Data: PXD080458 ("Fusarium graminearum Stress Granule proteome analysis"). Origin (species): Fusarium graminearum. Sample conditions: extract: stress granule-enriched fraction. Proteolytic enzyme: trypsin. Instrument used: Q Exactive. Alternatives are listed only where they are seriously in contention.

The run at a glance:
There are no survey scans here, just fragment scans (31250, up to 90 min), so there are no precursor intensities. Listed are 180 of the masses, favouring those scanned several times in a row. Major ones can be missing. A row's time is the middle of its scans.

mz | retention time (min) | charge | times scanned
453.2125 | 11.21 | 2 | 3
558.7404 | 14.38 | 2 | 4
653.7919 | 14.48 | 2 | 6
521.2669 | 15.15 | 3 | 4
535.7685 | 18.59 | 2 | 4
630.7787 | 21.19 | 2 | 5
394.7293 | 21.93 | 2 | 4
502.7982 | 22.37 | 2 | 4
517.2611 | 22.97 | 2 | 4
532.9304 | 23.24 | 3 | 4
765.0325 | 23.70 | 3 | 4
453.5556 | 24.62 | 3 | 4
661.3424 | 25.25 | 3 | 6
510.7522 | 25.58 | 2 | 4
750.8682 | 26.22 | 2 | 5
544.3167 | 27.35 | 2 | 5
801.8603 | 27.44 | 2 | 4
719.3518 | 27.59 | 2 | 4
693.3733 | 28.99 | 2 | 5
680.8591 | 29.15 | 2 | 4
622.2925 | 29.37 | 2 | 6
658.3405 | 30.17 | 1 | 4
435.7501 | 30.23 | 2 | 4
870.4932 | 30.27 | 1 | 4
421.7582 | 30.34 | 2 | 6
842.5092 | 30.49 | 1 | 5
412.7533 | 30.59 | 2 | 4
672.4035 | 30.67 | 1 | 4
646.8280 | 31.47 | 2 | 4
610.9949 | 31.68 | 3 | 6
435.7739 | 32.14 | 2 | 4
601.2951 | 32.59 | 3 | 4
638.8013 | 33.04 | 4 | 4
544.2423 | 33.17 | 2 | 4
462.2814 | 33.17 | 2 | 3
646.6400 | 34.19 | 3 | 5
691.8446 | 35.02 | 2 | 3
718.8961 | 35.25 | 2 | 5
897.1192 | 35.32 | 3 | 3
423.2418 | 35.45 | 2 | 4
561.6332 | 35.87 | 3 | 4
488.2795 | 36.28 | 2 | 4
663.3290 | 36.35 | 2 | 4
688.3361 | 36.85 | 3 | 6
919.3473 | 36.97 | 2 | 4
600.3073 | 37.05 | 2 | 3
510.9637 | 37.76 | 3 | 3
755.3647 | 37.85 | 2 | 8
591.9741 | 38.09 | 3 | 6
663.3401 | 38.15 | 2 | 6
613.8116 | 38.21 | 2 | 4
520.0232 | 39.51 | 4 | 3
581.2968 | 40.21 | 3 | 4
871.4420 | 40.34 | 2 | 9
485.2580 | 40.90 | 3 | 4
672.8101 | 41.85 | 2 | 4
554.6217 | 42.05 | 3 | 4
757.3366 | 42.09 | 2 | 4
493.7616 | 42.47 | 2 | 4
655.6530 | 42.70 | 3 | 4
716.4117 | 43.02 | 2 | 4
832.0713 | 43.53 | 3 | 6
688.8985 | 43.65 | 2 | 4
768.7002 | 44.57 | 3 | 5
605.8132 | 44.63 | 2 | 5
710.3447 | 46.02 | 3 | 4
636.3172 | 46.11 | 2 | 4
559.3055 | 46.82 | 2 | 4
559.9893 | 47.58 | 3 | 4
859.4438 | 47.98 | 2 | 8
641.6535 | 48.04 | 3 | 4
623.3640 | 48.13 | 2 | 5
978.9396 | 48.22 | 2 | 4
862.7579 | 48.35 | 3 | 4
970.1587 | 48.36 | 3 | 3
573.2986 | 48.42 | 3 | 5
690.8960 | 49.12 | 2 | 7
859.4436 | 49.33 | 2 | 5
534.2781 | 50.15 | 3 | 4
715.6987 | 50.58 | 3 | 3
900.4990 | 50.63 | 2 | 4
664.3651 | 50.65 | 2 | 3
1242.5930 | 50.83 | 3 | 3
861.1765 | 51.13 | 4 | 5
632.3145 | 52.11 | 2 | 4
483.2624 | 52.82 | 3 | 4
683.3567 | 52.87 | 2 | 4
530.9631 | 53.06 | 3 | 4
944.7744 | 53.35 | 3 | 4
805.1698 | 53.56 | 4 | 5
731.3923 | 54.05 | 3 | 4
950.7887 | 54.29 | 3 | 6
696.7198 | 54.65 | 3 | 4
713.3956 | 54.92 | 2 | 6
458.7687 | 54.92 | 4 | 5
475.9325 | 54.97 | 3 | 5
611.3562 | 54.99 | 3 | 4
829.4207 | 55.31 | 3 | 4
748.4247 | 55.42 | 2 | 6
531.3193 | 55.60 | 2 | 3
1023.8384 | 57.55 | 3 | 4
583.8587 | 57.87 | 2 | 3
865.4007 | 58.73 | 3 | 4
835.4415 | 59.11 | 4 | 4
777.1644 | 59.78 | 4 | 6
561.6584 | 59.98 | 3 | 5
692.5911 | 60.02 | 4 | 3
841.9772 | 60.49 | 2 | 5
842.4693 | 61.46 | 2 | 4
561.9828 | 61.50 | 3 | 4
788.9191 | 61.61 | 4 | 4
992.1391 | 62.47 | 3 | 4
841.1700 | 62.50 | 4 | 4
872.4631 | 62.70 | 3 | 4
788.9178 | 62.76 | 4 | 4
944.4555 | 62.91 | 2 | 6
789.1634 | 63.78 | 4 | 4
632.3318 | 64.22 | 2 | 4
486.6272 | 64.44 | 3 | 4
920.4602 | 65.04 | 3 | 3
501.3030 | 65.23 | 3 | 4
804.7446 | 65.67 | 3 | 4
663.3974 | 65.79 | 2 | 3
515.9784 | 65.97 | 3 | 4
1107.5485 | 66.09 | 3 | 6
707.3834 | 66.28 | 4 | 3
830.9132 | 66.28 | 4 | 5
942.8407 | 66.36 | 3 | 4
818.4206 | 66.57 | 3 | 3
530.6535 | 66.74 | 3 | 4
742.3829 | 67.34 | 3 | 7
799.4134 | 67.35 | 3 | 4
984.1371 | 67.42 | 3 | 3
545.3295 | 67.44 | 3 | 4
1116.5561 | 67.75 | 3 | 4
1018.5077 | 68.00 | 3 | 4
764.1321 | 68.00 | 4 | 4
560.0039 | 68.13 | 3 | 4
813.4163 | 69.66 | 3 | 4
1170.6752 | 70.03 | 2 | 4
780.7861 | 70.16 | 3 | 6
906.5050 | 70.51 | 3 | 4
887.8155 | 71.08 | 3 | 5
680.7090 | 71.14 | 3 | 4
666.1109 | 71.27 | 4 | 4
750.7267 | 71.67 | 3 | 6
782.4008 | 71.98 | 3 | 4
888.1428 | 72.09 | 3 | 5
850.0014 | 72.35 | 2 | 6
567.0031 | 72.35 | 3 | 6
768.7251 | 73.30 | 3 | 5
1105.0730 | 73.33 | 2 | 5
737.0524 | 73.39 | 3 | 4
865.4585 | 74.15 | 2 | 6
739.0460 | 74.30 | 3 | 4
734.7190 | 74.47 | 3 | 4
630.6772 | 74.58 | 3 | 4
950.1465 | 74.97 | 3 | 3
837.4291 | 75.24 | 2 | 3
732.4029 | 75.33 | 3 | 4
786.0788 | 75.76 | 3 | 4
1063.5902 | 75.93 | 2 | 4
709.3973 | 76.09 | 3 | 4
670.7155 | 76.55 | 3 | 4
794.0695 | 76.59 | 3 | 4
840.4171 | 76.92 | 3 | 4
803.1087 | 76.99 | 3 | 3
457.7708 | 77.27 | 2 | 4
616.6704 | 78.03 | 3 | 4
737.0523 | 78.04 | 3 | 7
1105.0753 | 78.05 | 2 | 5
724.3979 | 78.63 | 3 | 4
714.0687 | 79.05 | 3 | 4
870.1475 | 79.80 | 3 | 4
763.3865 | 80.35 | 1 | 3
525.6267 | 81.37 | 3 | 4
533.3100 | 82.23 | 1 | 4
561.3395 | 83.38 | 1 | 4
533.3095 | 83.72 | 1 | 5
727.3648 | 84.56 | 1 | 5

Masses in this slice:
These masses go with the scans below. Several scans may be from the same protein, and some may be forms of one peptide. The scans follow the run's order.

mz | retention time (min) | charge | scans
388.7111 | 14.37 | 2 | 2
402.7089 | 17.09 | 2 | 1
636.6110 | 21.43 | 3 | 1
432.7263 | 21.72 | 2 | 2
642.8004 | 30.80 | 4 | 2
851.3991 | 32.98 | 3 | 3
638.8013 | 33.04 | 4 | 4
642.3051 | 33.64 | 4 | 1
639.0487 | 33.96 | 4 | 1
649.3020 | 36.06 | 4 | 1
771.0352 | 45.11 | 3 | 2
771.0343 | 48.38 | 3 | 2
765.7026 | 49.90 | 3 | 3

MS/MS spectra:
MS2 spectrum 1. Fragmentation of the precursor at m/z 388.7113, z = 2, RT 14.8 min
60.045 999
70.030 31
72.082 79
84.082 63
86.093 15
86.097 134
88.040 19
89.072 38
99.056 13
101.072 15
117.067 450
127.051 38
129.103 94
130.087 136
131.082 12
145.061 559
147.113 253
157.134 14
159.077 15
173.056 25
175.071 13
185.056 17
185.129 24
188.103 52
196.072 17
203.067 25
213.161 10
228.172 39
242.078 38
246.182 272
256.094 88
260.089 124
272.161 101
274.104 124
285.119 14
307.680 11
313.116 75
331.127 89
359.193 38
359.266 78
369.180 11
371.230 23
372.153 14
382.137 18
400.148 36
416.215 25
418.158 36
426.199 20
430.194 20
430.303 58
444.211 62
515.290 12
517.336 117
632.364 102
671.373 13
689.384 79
Fragment matches:
147.113 y1
246.182 y2
359.266 y3
430.303 y4
517.336 y5
632.364 y6
689.384 y7
145.061 b2
260.089 b3
418.158 b5
129.103 y1-H2O
130.087 y1-NH3
228.172 y2-H2O
307.680 y6-H2O^2+
671.373 y7-H2O
127.051 b2-H2O
242.078 b3-H2O
400.148 b5-H2O
60.045 a1
117.067 a2
131.082 internal SA-CO
157.134 internal AI-CO
159.077 internal SA
173.056 internal GD
175.071 internal DS-CO
185.056 internal DS-H2O
185.129 internal AI
203.067 internal DS
213.161 internal IV
256.094 internal DSA-H2O
272.161 internal SAI
274.104 internal DSA
331.127 internal GDSA
371.230 internal SAIV
72.082 imm. V
84.082 imm. K-NH3
86.097 imm. L/I
88.040 imm. D
Top candidate: SGDSAIVK
ID confidence: very strong

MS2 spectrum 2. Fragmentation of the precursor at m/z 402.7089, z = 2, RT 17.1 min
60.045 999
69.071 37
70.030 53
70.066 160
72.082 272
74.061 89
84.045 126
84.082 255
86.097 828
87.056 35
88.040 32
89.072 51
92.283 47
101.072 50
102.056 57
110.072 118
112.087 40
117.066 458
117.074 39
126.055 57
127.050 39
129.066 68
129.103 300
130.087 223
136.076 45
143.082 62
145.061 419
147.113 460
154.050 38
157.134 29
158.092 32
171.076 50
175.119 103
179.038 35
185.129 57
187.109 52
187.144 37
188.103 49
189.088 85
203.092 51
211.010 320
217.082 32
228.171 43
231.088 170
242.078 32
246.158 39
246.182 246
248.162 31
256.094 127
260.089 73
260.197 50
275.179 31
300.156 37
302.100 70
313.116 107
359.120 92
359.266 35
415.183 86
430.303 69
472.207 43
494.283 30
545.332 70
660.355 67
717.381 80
Relative to scan 1, the neutral mass is about 28.00 Da heavier. Recurring here: that scan's b2, b3, y1, y2, y3 and y4. Shifted by that mass: scan 1's y5 to 545.332, y6 to 660.355, y7 to 717.381.
Fragment matches:
147.113 y1
246.182 y2
359.266 y3
430.303 y4
545.332 y5
660.355 y6
717.381 y7
145.061 b2
260.089 b3
129.103 y1-H2O
130.087 y1-NH3
228.171 y2-H2O
127.050 b2-H2O
242.078 b3-H2O
60.045 a1
117.066 a2
157.134 internal AI-CO
185.129 internal AI
300.156 internal S[+27.9949]AI
302.100 internal DS[+27.9949]A
359.120 internal GDS[+27.9949]A
415.183 internal DS[+27.9949]AI
72.082 imm. V
84.082 imm. K-NH3
86.097 imm. L/I
88.040 imm. D
Top candidate: SGDS[+27.9949]AIVK
ID confidence: strong

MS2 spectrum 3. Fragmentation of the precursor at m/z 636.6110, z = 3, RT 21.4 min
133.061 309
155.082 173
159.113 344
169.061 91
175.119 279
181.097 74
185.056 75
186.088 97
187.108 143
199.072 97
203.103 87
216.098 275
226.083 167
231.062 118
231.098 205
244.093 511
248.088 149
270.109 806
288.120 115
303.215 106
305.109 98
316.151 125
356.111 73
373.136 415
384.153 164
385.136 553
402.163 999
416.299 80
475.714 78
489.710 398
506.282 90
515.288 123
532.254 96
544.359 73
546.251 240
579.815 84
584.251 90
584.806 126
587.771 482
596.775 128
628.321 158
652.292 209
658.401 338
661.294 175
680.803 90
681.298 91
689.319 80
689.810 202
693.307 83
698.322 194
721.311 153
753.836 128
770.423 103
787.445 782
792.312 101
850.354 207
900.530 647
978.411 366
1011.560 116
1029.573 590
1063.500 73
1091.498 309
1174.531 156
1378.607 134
Fragment matches:
133.061 y1
248.088 y2
305.109 y3
402.163 y4
187.108 b2
316.151 b3
584.251 b5
721.311 b6
850.354 b7
978.411 b8
489.710 b8^2+
1091.498 b9
546.251 b9^2+
596.775 b10^2+
661.294 b11^2+
1378.607 b12
689.810 b12^2+
753.836 b13^2+
231.062 y2-NH3
384.153 y4-H2O
385.136 y4-NH3
1174.531 b10-H2O
587.771 b10-H2O^2+
652.292 b11-H2O^2+
680.803 b12-H2O^2+
681.298 b12-NH3^2+
159.113 a2
1063.500 a9
155.082 internal PG
186.088 internal GQ
203.103 internal TE-CO
231.098 internal TE
270.109 internal PGD
288.120 internal TEG
Top candidate: SVEMHHEQLTEGQPGDN
ID confidence: very strong

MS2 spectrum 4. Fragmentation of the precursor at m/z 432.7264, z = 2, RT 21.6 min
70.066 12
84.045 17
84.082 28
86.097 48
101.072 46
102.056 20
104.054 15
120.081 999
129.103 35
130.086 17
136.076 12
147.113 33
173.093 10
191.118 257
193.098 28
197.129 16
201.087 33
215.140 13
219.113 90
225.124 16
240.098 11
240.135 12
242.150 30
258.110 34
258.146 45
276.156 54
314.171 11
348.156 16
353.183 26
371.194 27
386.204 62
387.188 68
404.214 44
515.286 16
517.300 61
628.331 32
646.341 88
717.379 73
Fragment matches:
147.113 y1
276.156 y2
404.214 y3
517.300 y4
646.341 y5
717.379 y6
219.113 b2
348.156 b3
129.103 y1-H2O
130.086 y1-NH3
258.146 y2-H2O
386.204 y3-H2O
387.188 y3-NH3
628.331 y5-H2O
191.118 a2
173.093 internal AE-CO
201.087 internal AE
240.098 internal QE-H2O
242.150 internal IQ
258.110 internal QE
314.171 internal AEI
353.183 internal EIQ-H2O
371.194 internal EIQ
84.045 imm. E-H2O
84.082 imm. K-NH3
86.097 imm. L/I
101.072 imm. Q
102.056 imm. E
120.081 imm. F
Top candidate: FAEIQEK
ID confidence: very strong

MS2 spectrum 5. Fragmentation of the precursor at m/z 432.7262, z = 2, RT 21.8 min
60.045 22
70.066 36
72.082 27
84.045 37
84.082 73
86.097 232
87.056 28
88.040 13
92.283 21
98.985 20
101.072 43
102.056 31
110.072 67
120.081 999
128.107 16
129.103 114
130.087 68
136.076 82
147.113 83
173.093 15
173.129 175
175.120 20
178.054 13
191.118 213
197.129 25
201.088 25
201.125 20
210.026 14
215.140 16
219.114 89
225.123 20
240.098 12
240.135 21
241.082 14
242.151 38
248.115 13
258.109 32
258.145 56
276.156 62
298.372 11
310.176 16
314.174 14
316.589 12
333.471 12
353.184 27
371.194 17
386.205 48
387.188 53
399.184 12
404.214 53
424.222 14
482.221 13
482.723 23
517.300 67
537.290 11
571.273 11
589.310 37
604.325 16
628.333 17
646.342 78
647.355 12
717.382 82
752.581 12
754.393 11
Same precursor as scan 4 and at about the same time. Shared peaks include that scan's b2, y1, y2, y3, y4, y5 and y6.
Fragment matches:
147.113 y1
276.156 y2
404.214 y3
517.300 y4
646.342 y5
717.382 y6
219.114 b2
129.103 y1-H2O
130.087 y1-NH3
258.145 y2-H2O
386.205 y3-H2O
387.188 y3-NH3
628.333 y5-H2O
191.118 a2
173.093 internal AE-CO
201.088 internal AE
240.098 internal QE-H2O
242.151 internal IQ
258.109 internal QE
314.174 internal AEI
353.184 internal EIQ-H2O
371.194 internal EIQ
84.045 imm. E-H2O
84.082 imm. K-NH3
86.097 imm. L/I
101.072 imm. Q
102.056 imm. E
120.081 imm. F
Top candidate: FAEIQEK
ID confidence: very strong

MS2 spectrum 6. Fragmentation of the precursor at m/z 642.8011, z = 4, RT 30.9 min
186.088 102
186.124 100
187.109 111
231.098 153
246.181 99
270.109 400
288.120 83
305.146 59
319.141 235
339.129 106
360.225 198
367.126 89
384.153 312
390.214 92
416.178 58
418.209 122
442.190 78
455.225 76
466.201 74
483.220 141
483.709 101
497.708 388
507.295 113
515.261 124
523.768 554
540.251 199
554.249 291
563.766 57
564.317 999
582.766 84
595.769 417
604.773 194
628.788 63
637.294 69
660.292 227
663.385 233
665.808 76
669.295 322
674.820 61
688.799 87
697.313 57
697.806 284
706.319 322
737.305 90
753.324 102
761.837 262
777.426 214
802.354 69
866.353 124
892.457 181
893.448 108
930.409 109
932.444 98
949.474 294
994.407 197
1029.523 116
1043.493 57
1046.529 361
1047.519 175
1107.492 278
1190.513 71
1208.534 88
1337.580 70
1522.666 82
Fragment matches:
246.181 y2
360.225 y3
507.295 y4
564.317 y5
663.385 y6
777.426 y7
892.457 y8
949.474 y9
1046.529 y10
523.768 y10^2+
187.109 b2
737.305 b6
866.353 b7
994.407 b8
497.708 b8^2+
1107.492 b9
554.249 b9^2+
1208.534 b10
604.773 b10^2+
1337.580 b11
669.295 b11^2+
697.806 b12^2+
1522.666 b13
761.837 b13^2+
932.444 y9-NH3
802.354 b7-CH4SO
930.409 b8-CH4SO
1043.493 b9-CH4SO
595.769 b10-H2O^2+
660.292 b11-H2O^2+
688.799 b12-H2O^2+
753.324 b13-NH3^2+
186.088 internal GQ
231.098 internal TE
270.109 internal PGD
288.120 internal TEG
319.141 internal GFN
384.153 internal PGDN
416.178 internal TEGQ
418.209 internal NVGF
483.220 internal PGDNV
Top candidate: SVEM[+15.9949]HHEQLTEGQPGDNVGFNVK
ID confidence: very strong

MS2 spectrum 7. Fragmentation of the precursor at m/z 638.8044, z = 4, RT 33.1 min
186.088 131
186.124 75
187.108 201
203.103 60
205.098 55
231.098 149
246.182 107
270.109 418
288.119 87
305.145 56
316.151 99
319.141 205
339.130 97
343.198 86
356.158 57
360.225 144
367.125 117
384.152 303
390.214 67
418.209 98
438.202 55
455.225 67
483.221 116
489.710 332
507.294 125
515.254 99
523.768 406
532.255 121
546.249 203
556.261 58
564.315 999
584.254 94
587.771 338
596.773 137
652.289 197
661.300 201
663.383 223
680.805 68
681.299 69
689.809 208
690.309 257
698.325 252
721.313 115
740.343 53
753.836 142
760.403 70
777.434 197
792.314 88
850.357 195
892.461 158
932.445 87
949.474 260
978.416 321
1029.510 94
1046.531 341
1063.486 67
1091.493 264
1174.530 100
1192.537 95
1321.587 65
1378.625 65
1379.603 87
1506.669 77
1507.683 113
Relative to scan 6, the neutral mass is about 15.99 Da lighter. The peaks in common include scan 6's y4, y5, y6, y7, y8, y9, y10 and y10^2+. Moved by the same mass, divided by the ion's charge: scan 6's b6 to 721.313, b7 to 850.357, b8 to 978.416, b8^2+ to 489.710, b9 to 1091.493.
Fragment matches:
246.182 y2
360.225 y3
507.294 y4
564.315 y5
663.383 y6
777.434 y7
892.461 y8
949.474 y9
1046.531 y10
523.768 y10^2+
187.108 b2
316.151 b3
584.254 b5
721.313 b6
850.357 b7
978.416 b8
489.710 b8^2+
1091.493 b9
546.249 b9^2+
1192.537 b10
596.773 b10^2+
1321.587 b11
661.300 b11^2+
1378.625 b12
689.809 b12^2+
1506.669 b13
753.836 b13^2+
343.198 y3-NH3
760.403 y7-NH3
932.445 y9-NH3
1029.510 y10-NH3
515.254 y10-NH3^2+
1174.530 b10-H2O
587.771 b10-H2O^2+
652.289 b11-H2O^2+
680.805 b12-H2O^2+
681.299 b12-NH3^2+
186.088 internal GQ
203.103 internal TE-CO
205.098 internal GF
231.098 internal TE
270.109 internal PGD
288.119 internal TEG
319.141 internal GFN
384.152 internal PGDN
418.209 internal NVGF
483.221 internal PGDNV
690.309 b12^2+ iso1
1507.683 b13 iso1
Top candidate: SVEMHHEQLTEGQPGDNVGFNVK
ID confidence: very strong

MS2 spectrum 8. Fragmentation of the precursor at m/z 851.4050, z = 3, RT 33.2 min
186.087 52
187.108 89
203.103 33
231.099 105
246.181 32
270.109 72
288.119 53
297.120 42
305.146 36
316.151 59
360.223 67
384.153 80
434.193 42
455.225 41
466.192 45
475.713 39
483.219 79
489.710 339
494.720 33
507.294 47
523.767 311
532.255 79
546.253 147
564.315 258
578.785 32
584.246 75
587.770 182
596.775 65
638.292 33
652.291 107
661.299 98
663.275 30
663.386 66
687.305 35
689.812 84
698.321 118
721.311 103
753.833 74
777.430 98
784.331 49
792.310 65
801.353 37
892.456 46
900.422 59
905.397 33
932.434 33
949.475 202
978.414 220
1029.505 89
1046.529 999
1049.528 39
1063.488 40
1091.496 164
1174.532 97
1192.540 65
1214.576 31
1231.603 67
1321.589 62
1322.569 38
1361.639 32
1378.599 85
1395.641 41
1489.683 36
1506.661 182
Same neutral mass as scan 7, at another charge and at about the same time. Shared peaks include scan 7's y4, y5, y6, y7, y8, y9, y10 and y10^2+.
Fragment matches:
246.181 y2
360.223 y3
507.294 y4
564.315 y5
663.386 y6
777.430 y7
892.456 y8
949.475 y9
1046.529 y10
523.767 y10^2+
1231.603 y12
187.108 b2
316.151 b3
584.246 b5
721.311 b6
978.414 b8
489.710 b8^2+
1091.496 b9
546.253 b9^2+
1192.540 b10
596.775 b10^2+
1321.589 b11
661.299 b11^2+
1378.599 b12
689.812 b12^2+
1506.661 b13
753.833 b13^2+
1029.505 y10-NH3
578.785 y11-H2O^2+
1214.576 y12-NH3
1174.532 b10-H2O
587.770 b10-H2O^2+
652.291 b11-H2O^2+
186.087 internal GQ
203.103 internal TE-CO
231.099 internal TE
270.109 internal PGD
288.119 internal TEG
384.153 internal PGDN
483.219 internal PGDNV
Top candidate: SVEMHHEQLTEGQPGDNVGFNVK
ID confidence: strong

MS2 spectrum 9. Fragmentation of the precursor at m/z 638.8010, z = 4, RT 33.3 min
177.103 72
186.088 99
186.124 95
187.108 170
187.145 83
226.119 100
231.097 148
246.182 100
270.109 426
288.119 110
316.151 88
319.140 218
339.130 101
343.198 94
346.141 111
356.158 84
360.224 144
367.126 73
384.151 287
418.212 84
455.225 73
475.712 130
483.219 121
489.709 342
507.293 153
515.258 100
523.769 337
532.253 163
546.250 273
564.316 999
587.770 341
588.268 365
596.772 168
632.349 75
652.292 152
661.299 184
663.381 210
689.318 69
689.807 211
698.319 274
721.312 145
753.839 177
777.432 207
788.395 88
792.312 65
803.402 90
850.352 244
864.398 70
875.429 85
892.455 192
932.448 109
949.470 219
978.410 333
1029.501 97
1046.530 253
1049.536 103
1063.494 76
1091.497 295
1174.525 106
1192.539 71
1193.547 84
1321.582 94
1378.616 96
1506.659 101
Same precursor as scan 7 and at about the same time. The peaks in common include that scan's y4, y5, y6, y7, y8, y9, y10 and y10^2+.
Fragment matches:
246.182 y2
360.224 y3
507.293 y4
564.316 y5
663.381 y6
777.432 y7
892.455 y8
949.470 y9
1046.530 y10
523.769 y10^2+
187.108 b2
316.151 b3
721.312 b6
850.352 b7
978.410 b8
489.709 b8^2+
1091.497 b9
546.250 b9^2+
1192.539 b10
596.772 b10^2+
1321.582 b11
661.299 b11^2+
1378.616 b12
689.807 b12^2+
1506.659 b13
753.839 b13^2+
343.198 y3-NH3
875.429 y8-NH3
932.448 y9-NH3
1029.501 y10-NH3
515.258 y10-NH3^2+
1174.525 b10-H2O
587.770 b10-H2O^2+
588.268 b10-NH3^2+
652.292 b11-H2O^2+
1063.494 a9
186.088 internal GQ
226.119 internal QP
231.097 internal TE
270.109 internal PGD
288.119 internal TEG
319.140 internal GFN
384.151 internal PGDN
418.212 internal NVGF
483.219 internal PGDNV
1193.547 b10 iso1
Top candidate: SVEMHHEQLTEGQPGDNVGFNVK
ID confidence: very strong

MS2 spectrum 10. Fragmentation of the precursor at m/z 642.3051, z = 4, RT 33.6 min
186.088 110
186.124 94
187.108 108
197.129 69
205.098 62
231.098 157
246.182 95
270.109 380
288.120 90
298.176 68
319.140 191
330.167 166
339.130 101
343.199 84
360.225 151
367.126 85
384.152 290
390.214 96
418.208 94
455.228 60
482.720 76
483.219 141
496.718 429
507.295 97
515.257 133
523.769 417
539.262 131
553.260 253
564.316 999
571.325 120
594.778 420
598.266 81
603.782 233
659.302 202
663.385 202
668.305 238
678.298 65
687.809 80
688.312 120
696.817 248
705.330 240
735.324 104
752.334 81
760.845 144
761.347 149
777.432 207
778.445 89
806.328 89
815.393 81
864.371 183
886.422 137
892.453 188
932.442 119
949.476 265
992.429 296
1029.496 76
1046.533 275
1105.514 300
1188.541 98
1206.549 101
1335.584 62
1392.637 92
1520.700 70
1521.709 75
Against scan 8, this peptide measures about 14.00 Da heavier. Recurring here: scan 8's y4, y5, y6, y7, y8, y9, y10 and y10^2+. Moved by the same mass, divided by the ion's charge: that scan's b6 to 735.324, b8 to 992.429, b8^2+ to 496.718, b9 to 1105.514, b9^2+ to 553.260.
Fragment matches:
246.182 y2
360.225 y3
507.295 y4
564.316 y5
663.385 y6
777.432 y7
892.453 y8
949.476 y9
1046.533 y10
523.769 y10^2+
187.108 b2
330.167 b3
598.266 b5
735.324 b6
864.371 b7
992.429 b8
496.718 b8^2+
1105.514 b9
553.260 b9^2+
603.782 b10^2+
668.305 b11^2+
1392.637 b12
696.817 b12^2+
760.845 b13^2+
343.199 y3-NH3
932.442 y9-NH3
1029.496 y10-NH3
515.257 y10-NH3^2+
1188.541 b10-H2O
594.778 b10-H2O^2+
659.302 b11-H2O^2+
687.809 b12-H2O^2+
752.334 b13-NH3^2+
186.088 internal GQ
205.098 internal GF
231.098 internal TE
270.109 internal PGD
288.120 internal TEG
319.140 internal GFN
384.152 internal PGDN
418.208 internal NVGF
483.219 internal PGDNV
688.312 b12-H2O^2+ iso1
761.347 b13^2+ iso1
Top candidate: SVE[+14.0157]MHHEQLTEGQPGDNVGFNVK
ID confidence: strong

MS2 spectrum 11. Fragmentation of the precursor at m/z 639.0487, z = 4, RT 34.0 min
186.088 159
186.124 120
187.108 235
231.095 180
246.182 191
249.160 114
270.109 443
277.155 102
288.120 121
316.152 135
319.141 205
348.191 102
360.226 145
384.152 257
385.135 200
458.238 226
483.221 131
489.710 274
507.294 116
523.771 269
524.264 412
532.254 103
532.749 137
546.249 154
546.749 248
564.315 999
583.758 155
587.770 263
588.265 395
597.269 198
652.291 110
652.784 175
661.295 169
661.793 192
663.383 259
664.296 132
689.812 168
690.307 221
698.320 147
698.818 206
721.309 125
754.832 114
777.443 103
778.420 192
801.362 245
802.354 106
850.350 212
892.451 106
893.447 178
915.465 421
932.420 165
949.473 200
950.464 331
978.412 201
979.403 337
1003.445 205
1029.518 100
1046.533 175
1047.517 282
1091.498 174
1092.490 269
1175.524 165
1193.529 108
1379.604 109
Against scan 8, the neutral mass is about 0.97 Da heavier. The peaks in common include scan 8's b9^2+, b11^2+, b12^2+, y2, y3, y4, y5 and y6. Shifted by that mass, divided by the ion's charge: that scan's y7 to 778.420, y8 to 893.447, y9 to 950.464, y10 to 1047.517, y10^2+ to 524.264.
Fragment matches:
246.182 y2
360.226 y3
507.294 y4
564.315 y5
663.383 y6
778.420 y7
893.447 y8
950.464 y9
1047.517 y10
524.264 y10^2+
187.108 b2
316.152 b3
721.309 b6
850.350 b7
978.412 b8
489.710 b8^2+
1091.498 b9
546.249 b9^2+
661.295 b11^2+
689.812 b12^2+
802.354 b14^2+
1029.518 y10-H2O
1175.524 b10-NH3
587.770 b10-H2O^2+
588.265 b10-NH3^2+
652.291 b11-H2O^2+
652.784 b11-NH3^2+
186.088 internal GQ
270.109 internal PGD
288.120 internal TEG
319.141 internal GFN
385.135 internal PGDN[+0.9840]
661.793 b11^2+ iso1
690.307 b12^2+ iso1
Top candidate: SVEMHHEQLTEGQPGDN[+0.9840]VGFNVK
ID confidence: weak

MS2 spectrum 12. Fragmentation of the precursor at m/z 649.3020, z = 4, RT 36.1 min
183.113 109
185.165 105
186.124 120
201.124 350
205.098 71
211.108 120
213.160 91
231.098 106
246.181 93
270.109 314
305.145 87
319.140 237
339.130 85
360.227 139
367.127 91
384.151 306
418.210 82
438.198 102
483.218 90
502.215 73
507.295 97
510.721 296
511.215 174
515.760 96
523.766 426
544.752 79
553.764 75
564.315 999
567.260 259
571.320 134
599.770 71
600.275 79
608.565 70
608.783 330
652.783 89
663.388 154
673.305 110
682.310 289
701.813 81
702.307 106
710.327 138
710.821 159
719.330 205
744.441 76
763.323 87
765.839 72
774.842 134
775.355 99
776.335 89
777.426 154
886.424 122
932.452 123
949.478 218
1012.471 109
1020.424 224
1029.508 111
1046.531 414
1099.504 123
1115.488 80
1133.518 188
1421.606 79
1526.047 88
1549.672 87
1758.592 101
Relative to scan 8, the neutral mass is about 41.99 Da heavier. Shared peaks include scan 8's y3, y4, y5, y6, y7, y9, y10 and y10^2+. Shifted by that mass, divided by the ion's charge: that scan's b9^2+ to 567.260, b12^2+ to 710.821, b13^2+ to 774.842.
Fragment matches:
246.181 y2
360.227 y3
507.295 y4
564.315 y5
663.388 y6
777.426 y7
949.478 y9
1046.531 y10
523.766 y10^2+
763.323 b6
1020.424 b8
510.721 b8^2+
1133.518 b9
567.260 b9^2+
682.310 b11^2+
710.821 b12^2+
774.842 b13^2+
932.452 y9-NH3
1029.508 y10-NH3
211.108 b2-H2O
1115.488 b9-H2O
608.783 b10-H2O^2+
673.305 b11-H2O^2+
701.813 b12-H2O^2+
702.307 b12-NH3^2+
765.839 b13-H2O^2+
201.124 a2
205.098 internal GF
231.098 internal TE
270.109 internal PGD
319.140 internal GFN
384.151 internal PGDN
418.210 internal NVGF
483.218 internal PGDNV
Top candidate: [+42.0106]-SVEMHHEQLTEGQPGDNVGFNVK
ID confidence: moderate

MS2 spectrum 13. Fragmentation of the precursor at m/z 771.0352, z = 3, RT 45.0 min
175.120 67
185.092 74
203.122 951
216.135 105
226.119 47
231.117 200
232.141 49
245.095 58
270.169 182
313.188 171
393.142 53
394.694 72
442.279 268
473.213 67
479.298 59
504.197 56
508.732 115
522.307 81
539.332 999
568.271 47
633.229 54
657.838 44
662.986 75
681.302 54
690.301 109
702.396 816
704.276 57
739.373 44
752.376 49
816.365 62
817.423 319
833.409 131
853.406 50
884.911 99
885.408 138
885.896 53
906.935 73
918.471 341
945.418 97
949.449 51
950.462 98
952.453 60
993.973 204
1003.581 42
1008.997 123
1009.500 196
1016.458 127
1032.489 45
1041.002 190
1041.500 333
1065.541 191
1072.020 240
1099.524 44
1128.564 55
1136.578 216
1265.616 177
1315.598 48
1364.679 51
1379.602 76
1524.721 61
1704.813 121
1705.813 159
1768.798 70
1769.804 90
Fragment matches:
175.120 y1
232.141 y2
442.279 y4
539.332 y5
270.169 y5^2+
702.396 y6
817.423 y7
918.471 y8
1065.541 y9
1136.578 y10
1265.616 y11
1364.679 y12
1524.721 y13
1768.798 y15
884.911 y15^2+
1041.002 y18^2+
231.117 b2
522.307 y5-NH3
1704.813 y15-CH4SO
1008.997 y18-CH4SO^2+
1032.489 y18-NH3^2+
203.122 a2
185.092 internal PS
216.135 internal SK
245.095 internal PM[+15.9949]
313.188 internal PSK
504.197 internal PM[+15.9949]C[+57.0215]V
704.276 internal PM[+15.9949]C[+57.0215]VEA
885.408 y15^2+ iso1
1009.500 y18-CH4SO^2+ iso1
1041.500 y18^2+ iso1
1705.813 y15-CH4SO iso1
1769.804 y15 iso1
Top candidate: MVPSKPM[+15.9949]C[+57.0215]VEAFTDYPPLGR
ID confidence: very strong

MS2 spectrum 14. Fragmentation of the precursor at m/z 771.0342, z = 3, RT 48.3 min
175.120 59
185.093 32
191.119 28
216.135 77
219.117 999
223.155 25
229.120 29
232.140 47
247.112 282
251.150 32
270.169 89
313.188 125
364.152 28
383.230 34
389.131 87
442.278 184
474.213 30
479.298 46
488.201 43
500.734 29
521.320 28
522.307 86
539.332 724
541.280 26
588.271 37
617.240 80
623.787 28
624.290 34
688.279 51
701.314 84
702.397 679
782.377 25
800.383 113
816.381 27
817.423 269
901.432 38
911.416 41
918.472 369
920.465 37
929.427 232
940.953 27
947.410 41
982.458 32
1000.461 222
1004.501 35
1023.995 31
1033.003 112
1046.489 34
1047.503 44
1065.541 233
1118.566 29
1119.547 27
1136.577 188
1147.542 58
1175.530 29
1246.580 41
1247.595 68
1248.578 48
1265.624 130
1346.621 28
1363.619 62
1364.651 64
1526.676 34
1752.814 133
The same precursor as scan 13, but 3 min later. A modification may sit on another residue here, which would move the fragments between the two sites. Recurring here: that scan's y5, y5^2+, y6, y7, y8, y9, y10 and y11.
Fragment matches:
175.120 y1
232.140 y2
442.278 y4
539.332 y5
270.169 y5^2+
702.397 y6
817.423 y7
918.472 y8
1065.541 y9
1136.577 y10
1265.624 y11
1752.814 y15
940.953 y16^2+
1033.003 y18^2+
247.112 b2
947.410 b8
474.213 b8^2+
1046.489 b9
1175.530 b10
588.271 b10^2+
623.787 b11^2+
522.307 y5-NH3
1118.566 y10-H2O
1119.547 y10-NH3
1023.995 y18-H2O^2+
541.280 b5-H2O
219.117 a2
1147.542 a10
185.093 internal PS
216.135 internal SK
229.120 internal VE
313.188 internal PSK
364.152 internal FTD
389.131 internal PMC[+57.0215]
488.201 internal PMC[+57.0215]V
617.240 internal PMC[+57.0215]VE
688.279 internal PMC[+57.0215]VEA
701.314 internal PSKPMC[+57.0215]
624.290 b11^2+ iso1
Top candidate: M[+15.9949]VPSKPMC[+57.0215]VEAFTDYPPLGR
ID confidence: very strong

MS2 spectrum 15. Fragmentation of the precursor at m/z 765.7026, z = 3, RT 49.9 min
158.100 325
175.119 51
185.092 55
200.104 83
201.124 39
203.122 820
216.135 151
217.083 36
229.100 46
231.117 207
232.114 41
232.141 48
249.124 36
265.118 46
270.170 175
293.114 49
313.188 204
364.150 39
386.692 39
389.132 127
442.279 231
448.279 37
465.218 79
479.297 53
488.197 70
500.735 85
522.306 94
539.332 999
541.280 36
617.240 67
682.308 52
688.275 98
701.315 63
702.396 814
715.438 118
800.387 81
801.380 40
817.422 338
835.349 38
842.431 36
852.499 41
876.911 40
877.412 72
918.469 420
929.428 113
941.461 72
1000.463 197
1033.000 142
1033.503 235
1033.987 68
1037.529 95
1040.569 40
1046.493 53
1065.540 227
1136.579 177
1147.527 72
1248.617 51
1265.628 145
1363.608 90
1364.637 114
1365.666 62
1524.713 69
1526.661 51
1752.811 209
Compared with scan 14, this peptide measures about 15.99 Da lighter. Shared peaks include that scan's y6, y7, y8, y9, y10, y11, y15 and y18^2+. Shifted by that mass: that scan's b2 to 231.117.
Fragment matches:
175.119 y1
232.141 y2
442.279 y4
539.332 y5
270.170 y5^2+
702.396 y6
817.422 y7
918.469 y8
1065.540 y9
1136.579 y10
1265.628 y11
1524.713 y13
1752.811 y15
876.911 y15^2+
1033.000 y18^2+
231.117 b2
522.306 y5-NH3
203.122 a2
185.092 internal PS
216.135 internal SK
217.083 internal TD
229.100 internal PM
249.124 internal FT
313.188 internal PSK
364.150 internal FTD
389.132 internal PMC[+57.0215]
488.197 internal PMC[+57.0215]V
541.280 internal PSKPM
617.240 internal PMC[+57.0215]VE
701.315 internal PSKPMC[+57.0215]
877.412 y15^2+ iso1
1033.503 y18^2+ iso1
Top candidate: MVPSKPMC[+57.0215]VEAFTDYPPLGR
ID confidence: very strong

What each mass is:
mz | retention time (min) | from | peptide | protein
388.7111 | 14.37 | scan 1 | SGDSAIVK | TEF1
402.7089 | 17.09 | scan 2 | SGDS[+27.9949]AIVK | TEF1
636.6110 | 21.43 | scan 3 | SVEMHHEQLTEGQPGDN | TEF1
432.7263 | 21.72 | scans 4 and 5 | FAEIQEK | TEF1
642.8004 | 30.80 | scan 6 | SVEM[+15.9949]HHEQLTEGQPGDNVGFNVK | TEF1
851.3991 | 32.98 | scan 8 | SVEMHHEQLTEGQPGDNVGFNVK | TEF1
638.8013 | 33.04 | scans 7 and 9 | SVEMHHEQLTEGQPGDNVGFNVK | TEF1
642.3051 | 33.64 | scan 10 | SVE[+14.0157]MHHEQLTEGQPGDNVGFNVK | TEF1
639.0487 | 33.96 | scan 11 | SVEMHHEQLTEGQPGDN[+0.9840]VGFNVK (uncertain) | TEF1, if the peptide is right
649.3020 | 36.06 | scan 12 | [+42.0106]-SVEMHHEQLTEGQPGDNVGFNVK (uncertain) | TEF1, if the peptide is right
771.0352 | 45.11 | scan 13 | MVPSKPM[+15.9949]C[+57.0215]VEAFTDYPPLGR | TEF1
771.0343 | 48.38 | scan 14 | M[+15.9949]VPSKPMC[+57.0215]VEAFTDYPPLGR | TEF1
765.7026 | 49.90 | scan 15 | MVPSKPMC[+57.0215]VEAFTDYPPLGR | TEF1

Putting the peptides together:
- Scans 1, 2, 3, 4, 5, 6, 7, 8, 9, 10, 13, 14 and 15: 5 peptides of Elongation factor 1-alpha (TEF1, A0A2H3GTB6, Gibberella zeae). These scans cover residues 290-312, 371-377 and 395-422 of its 460 residues. Scans 11 and 12 may belong here too.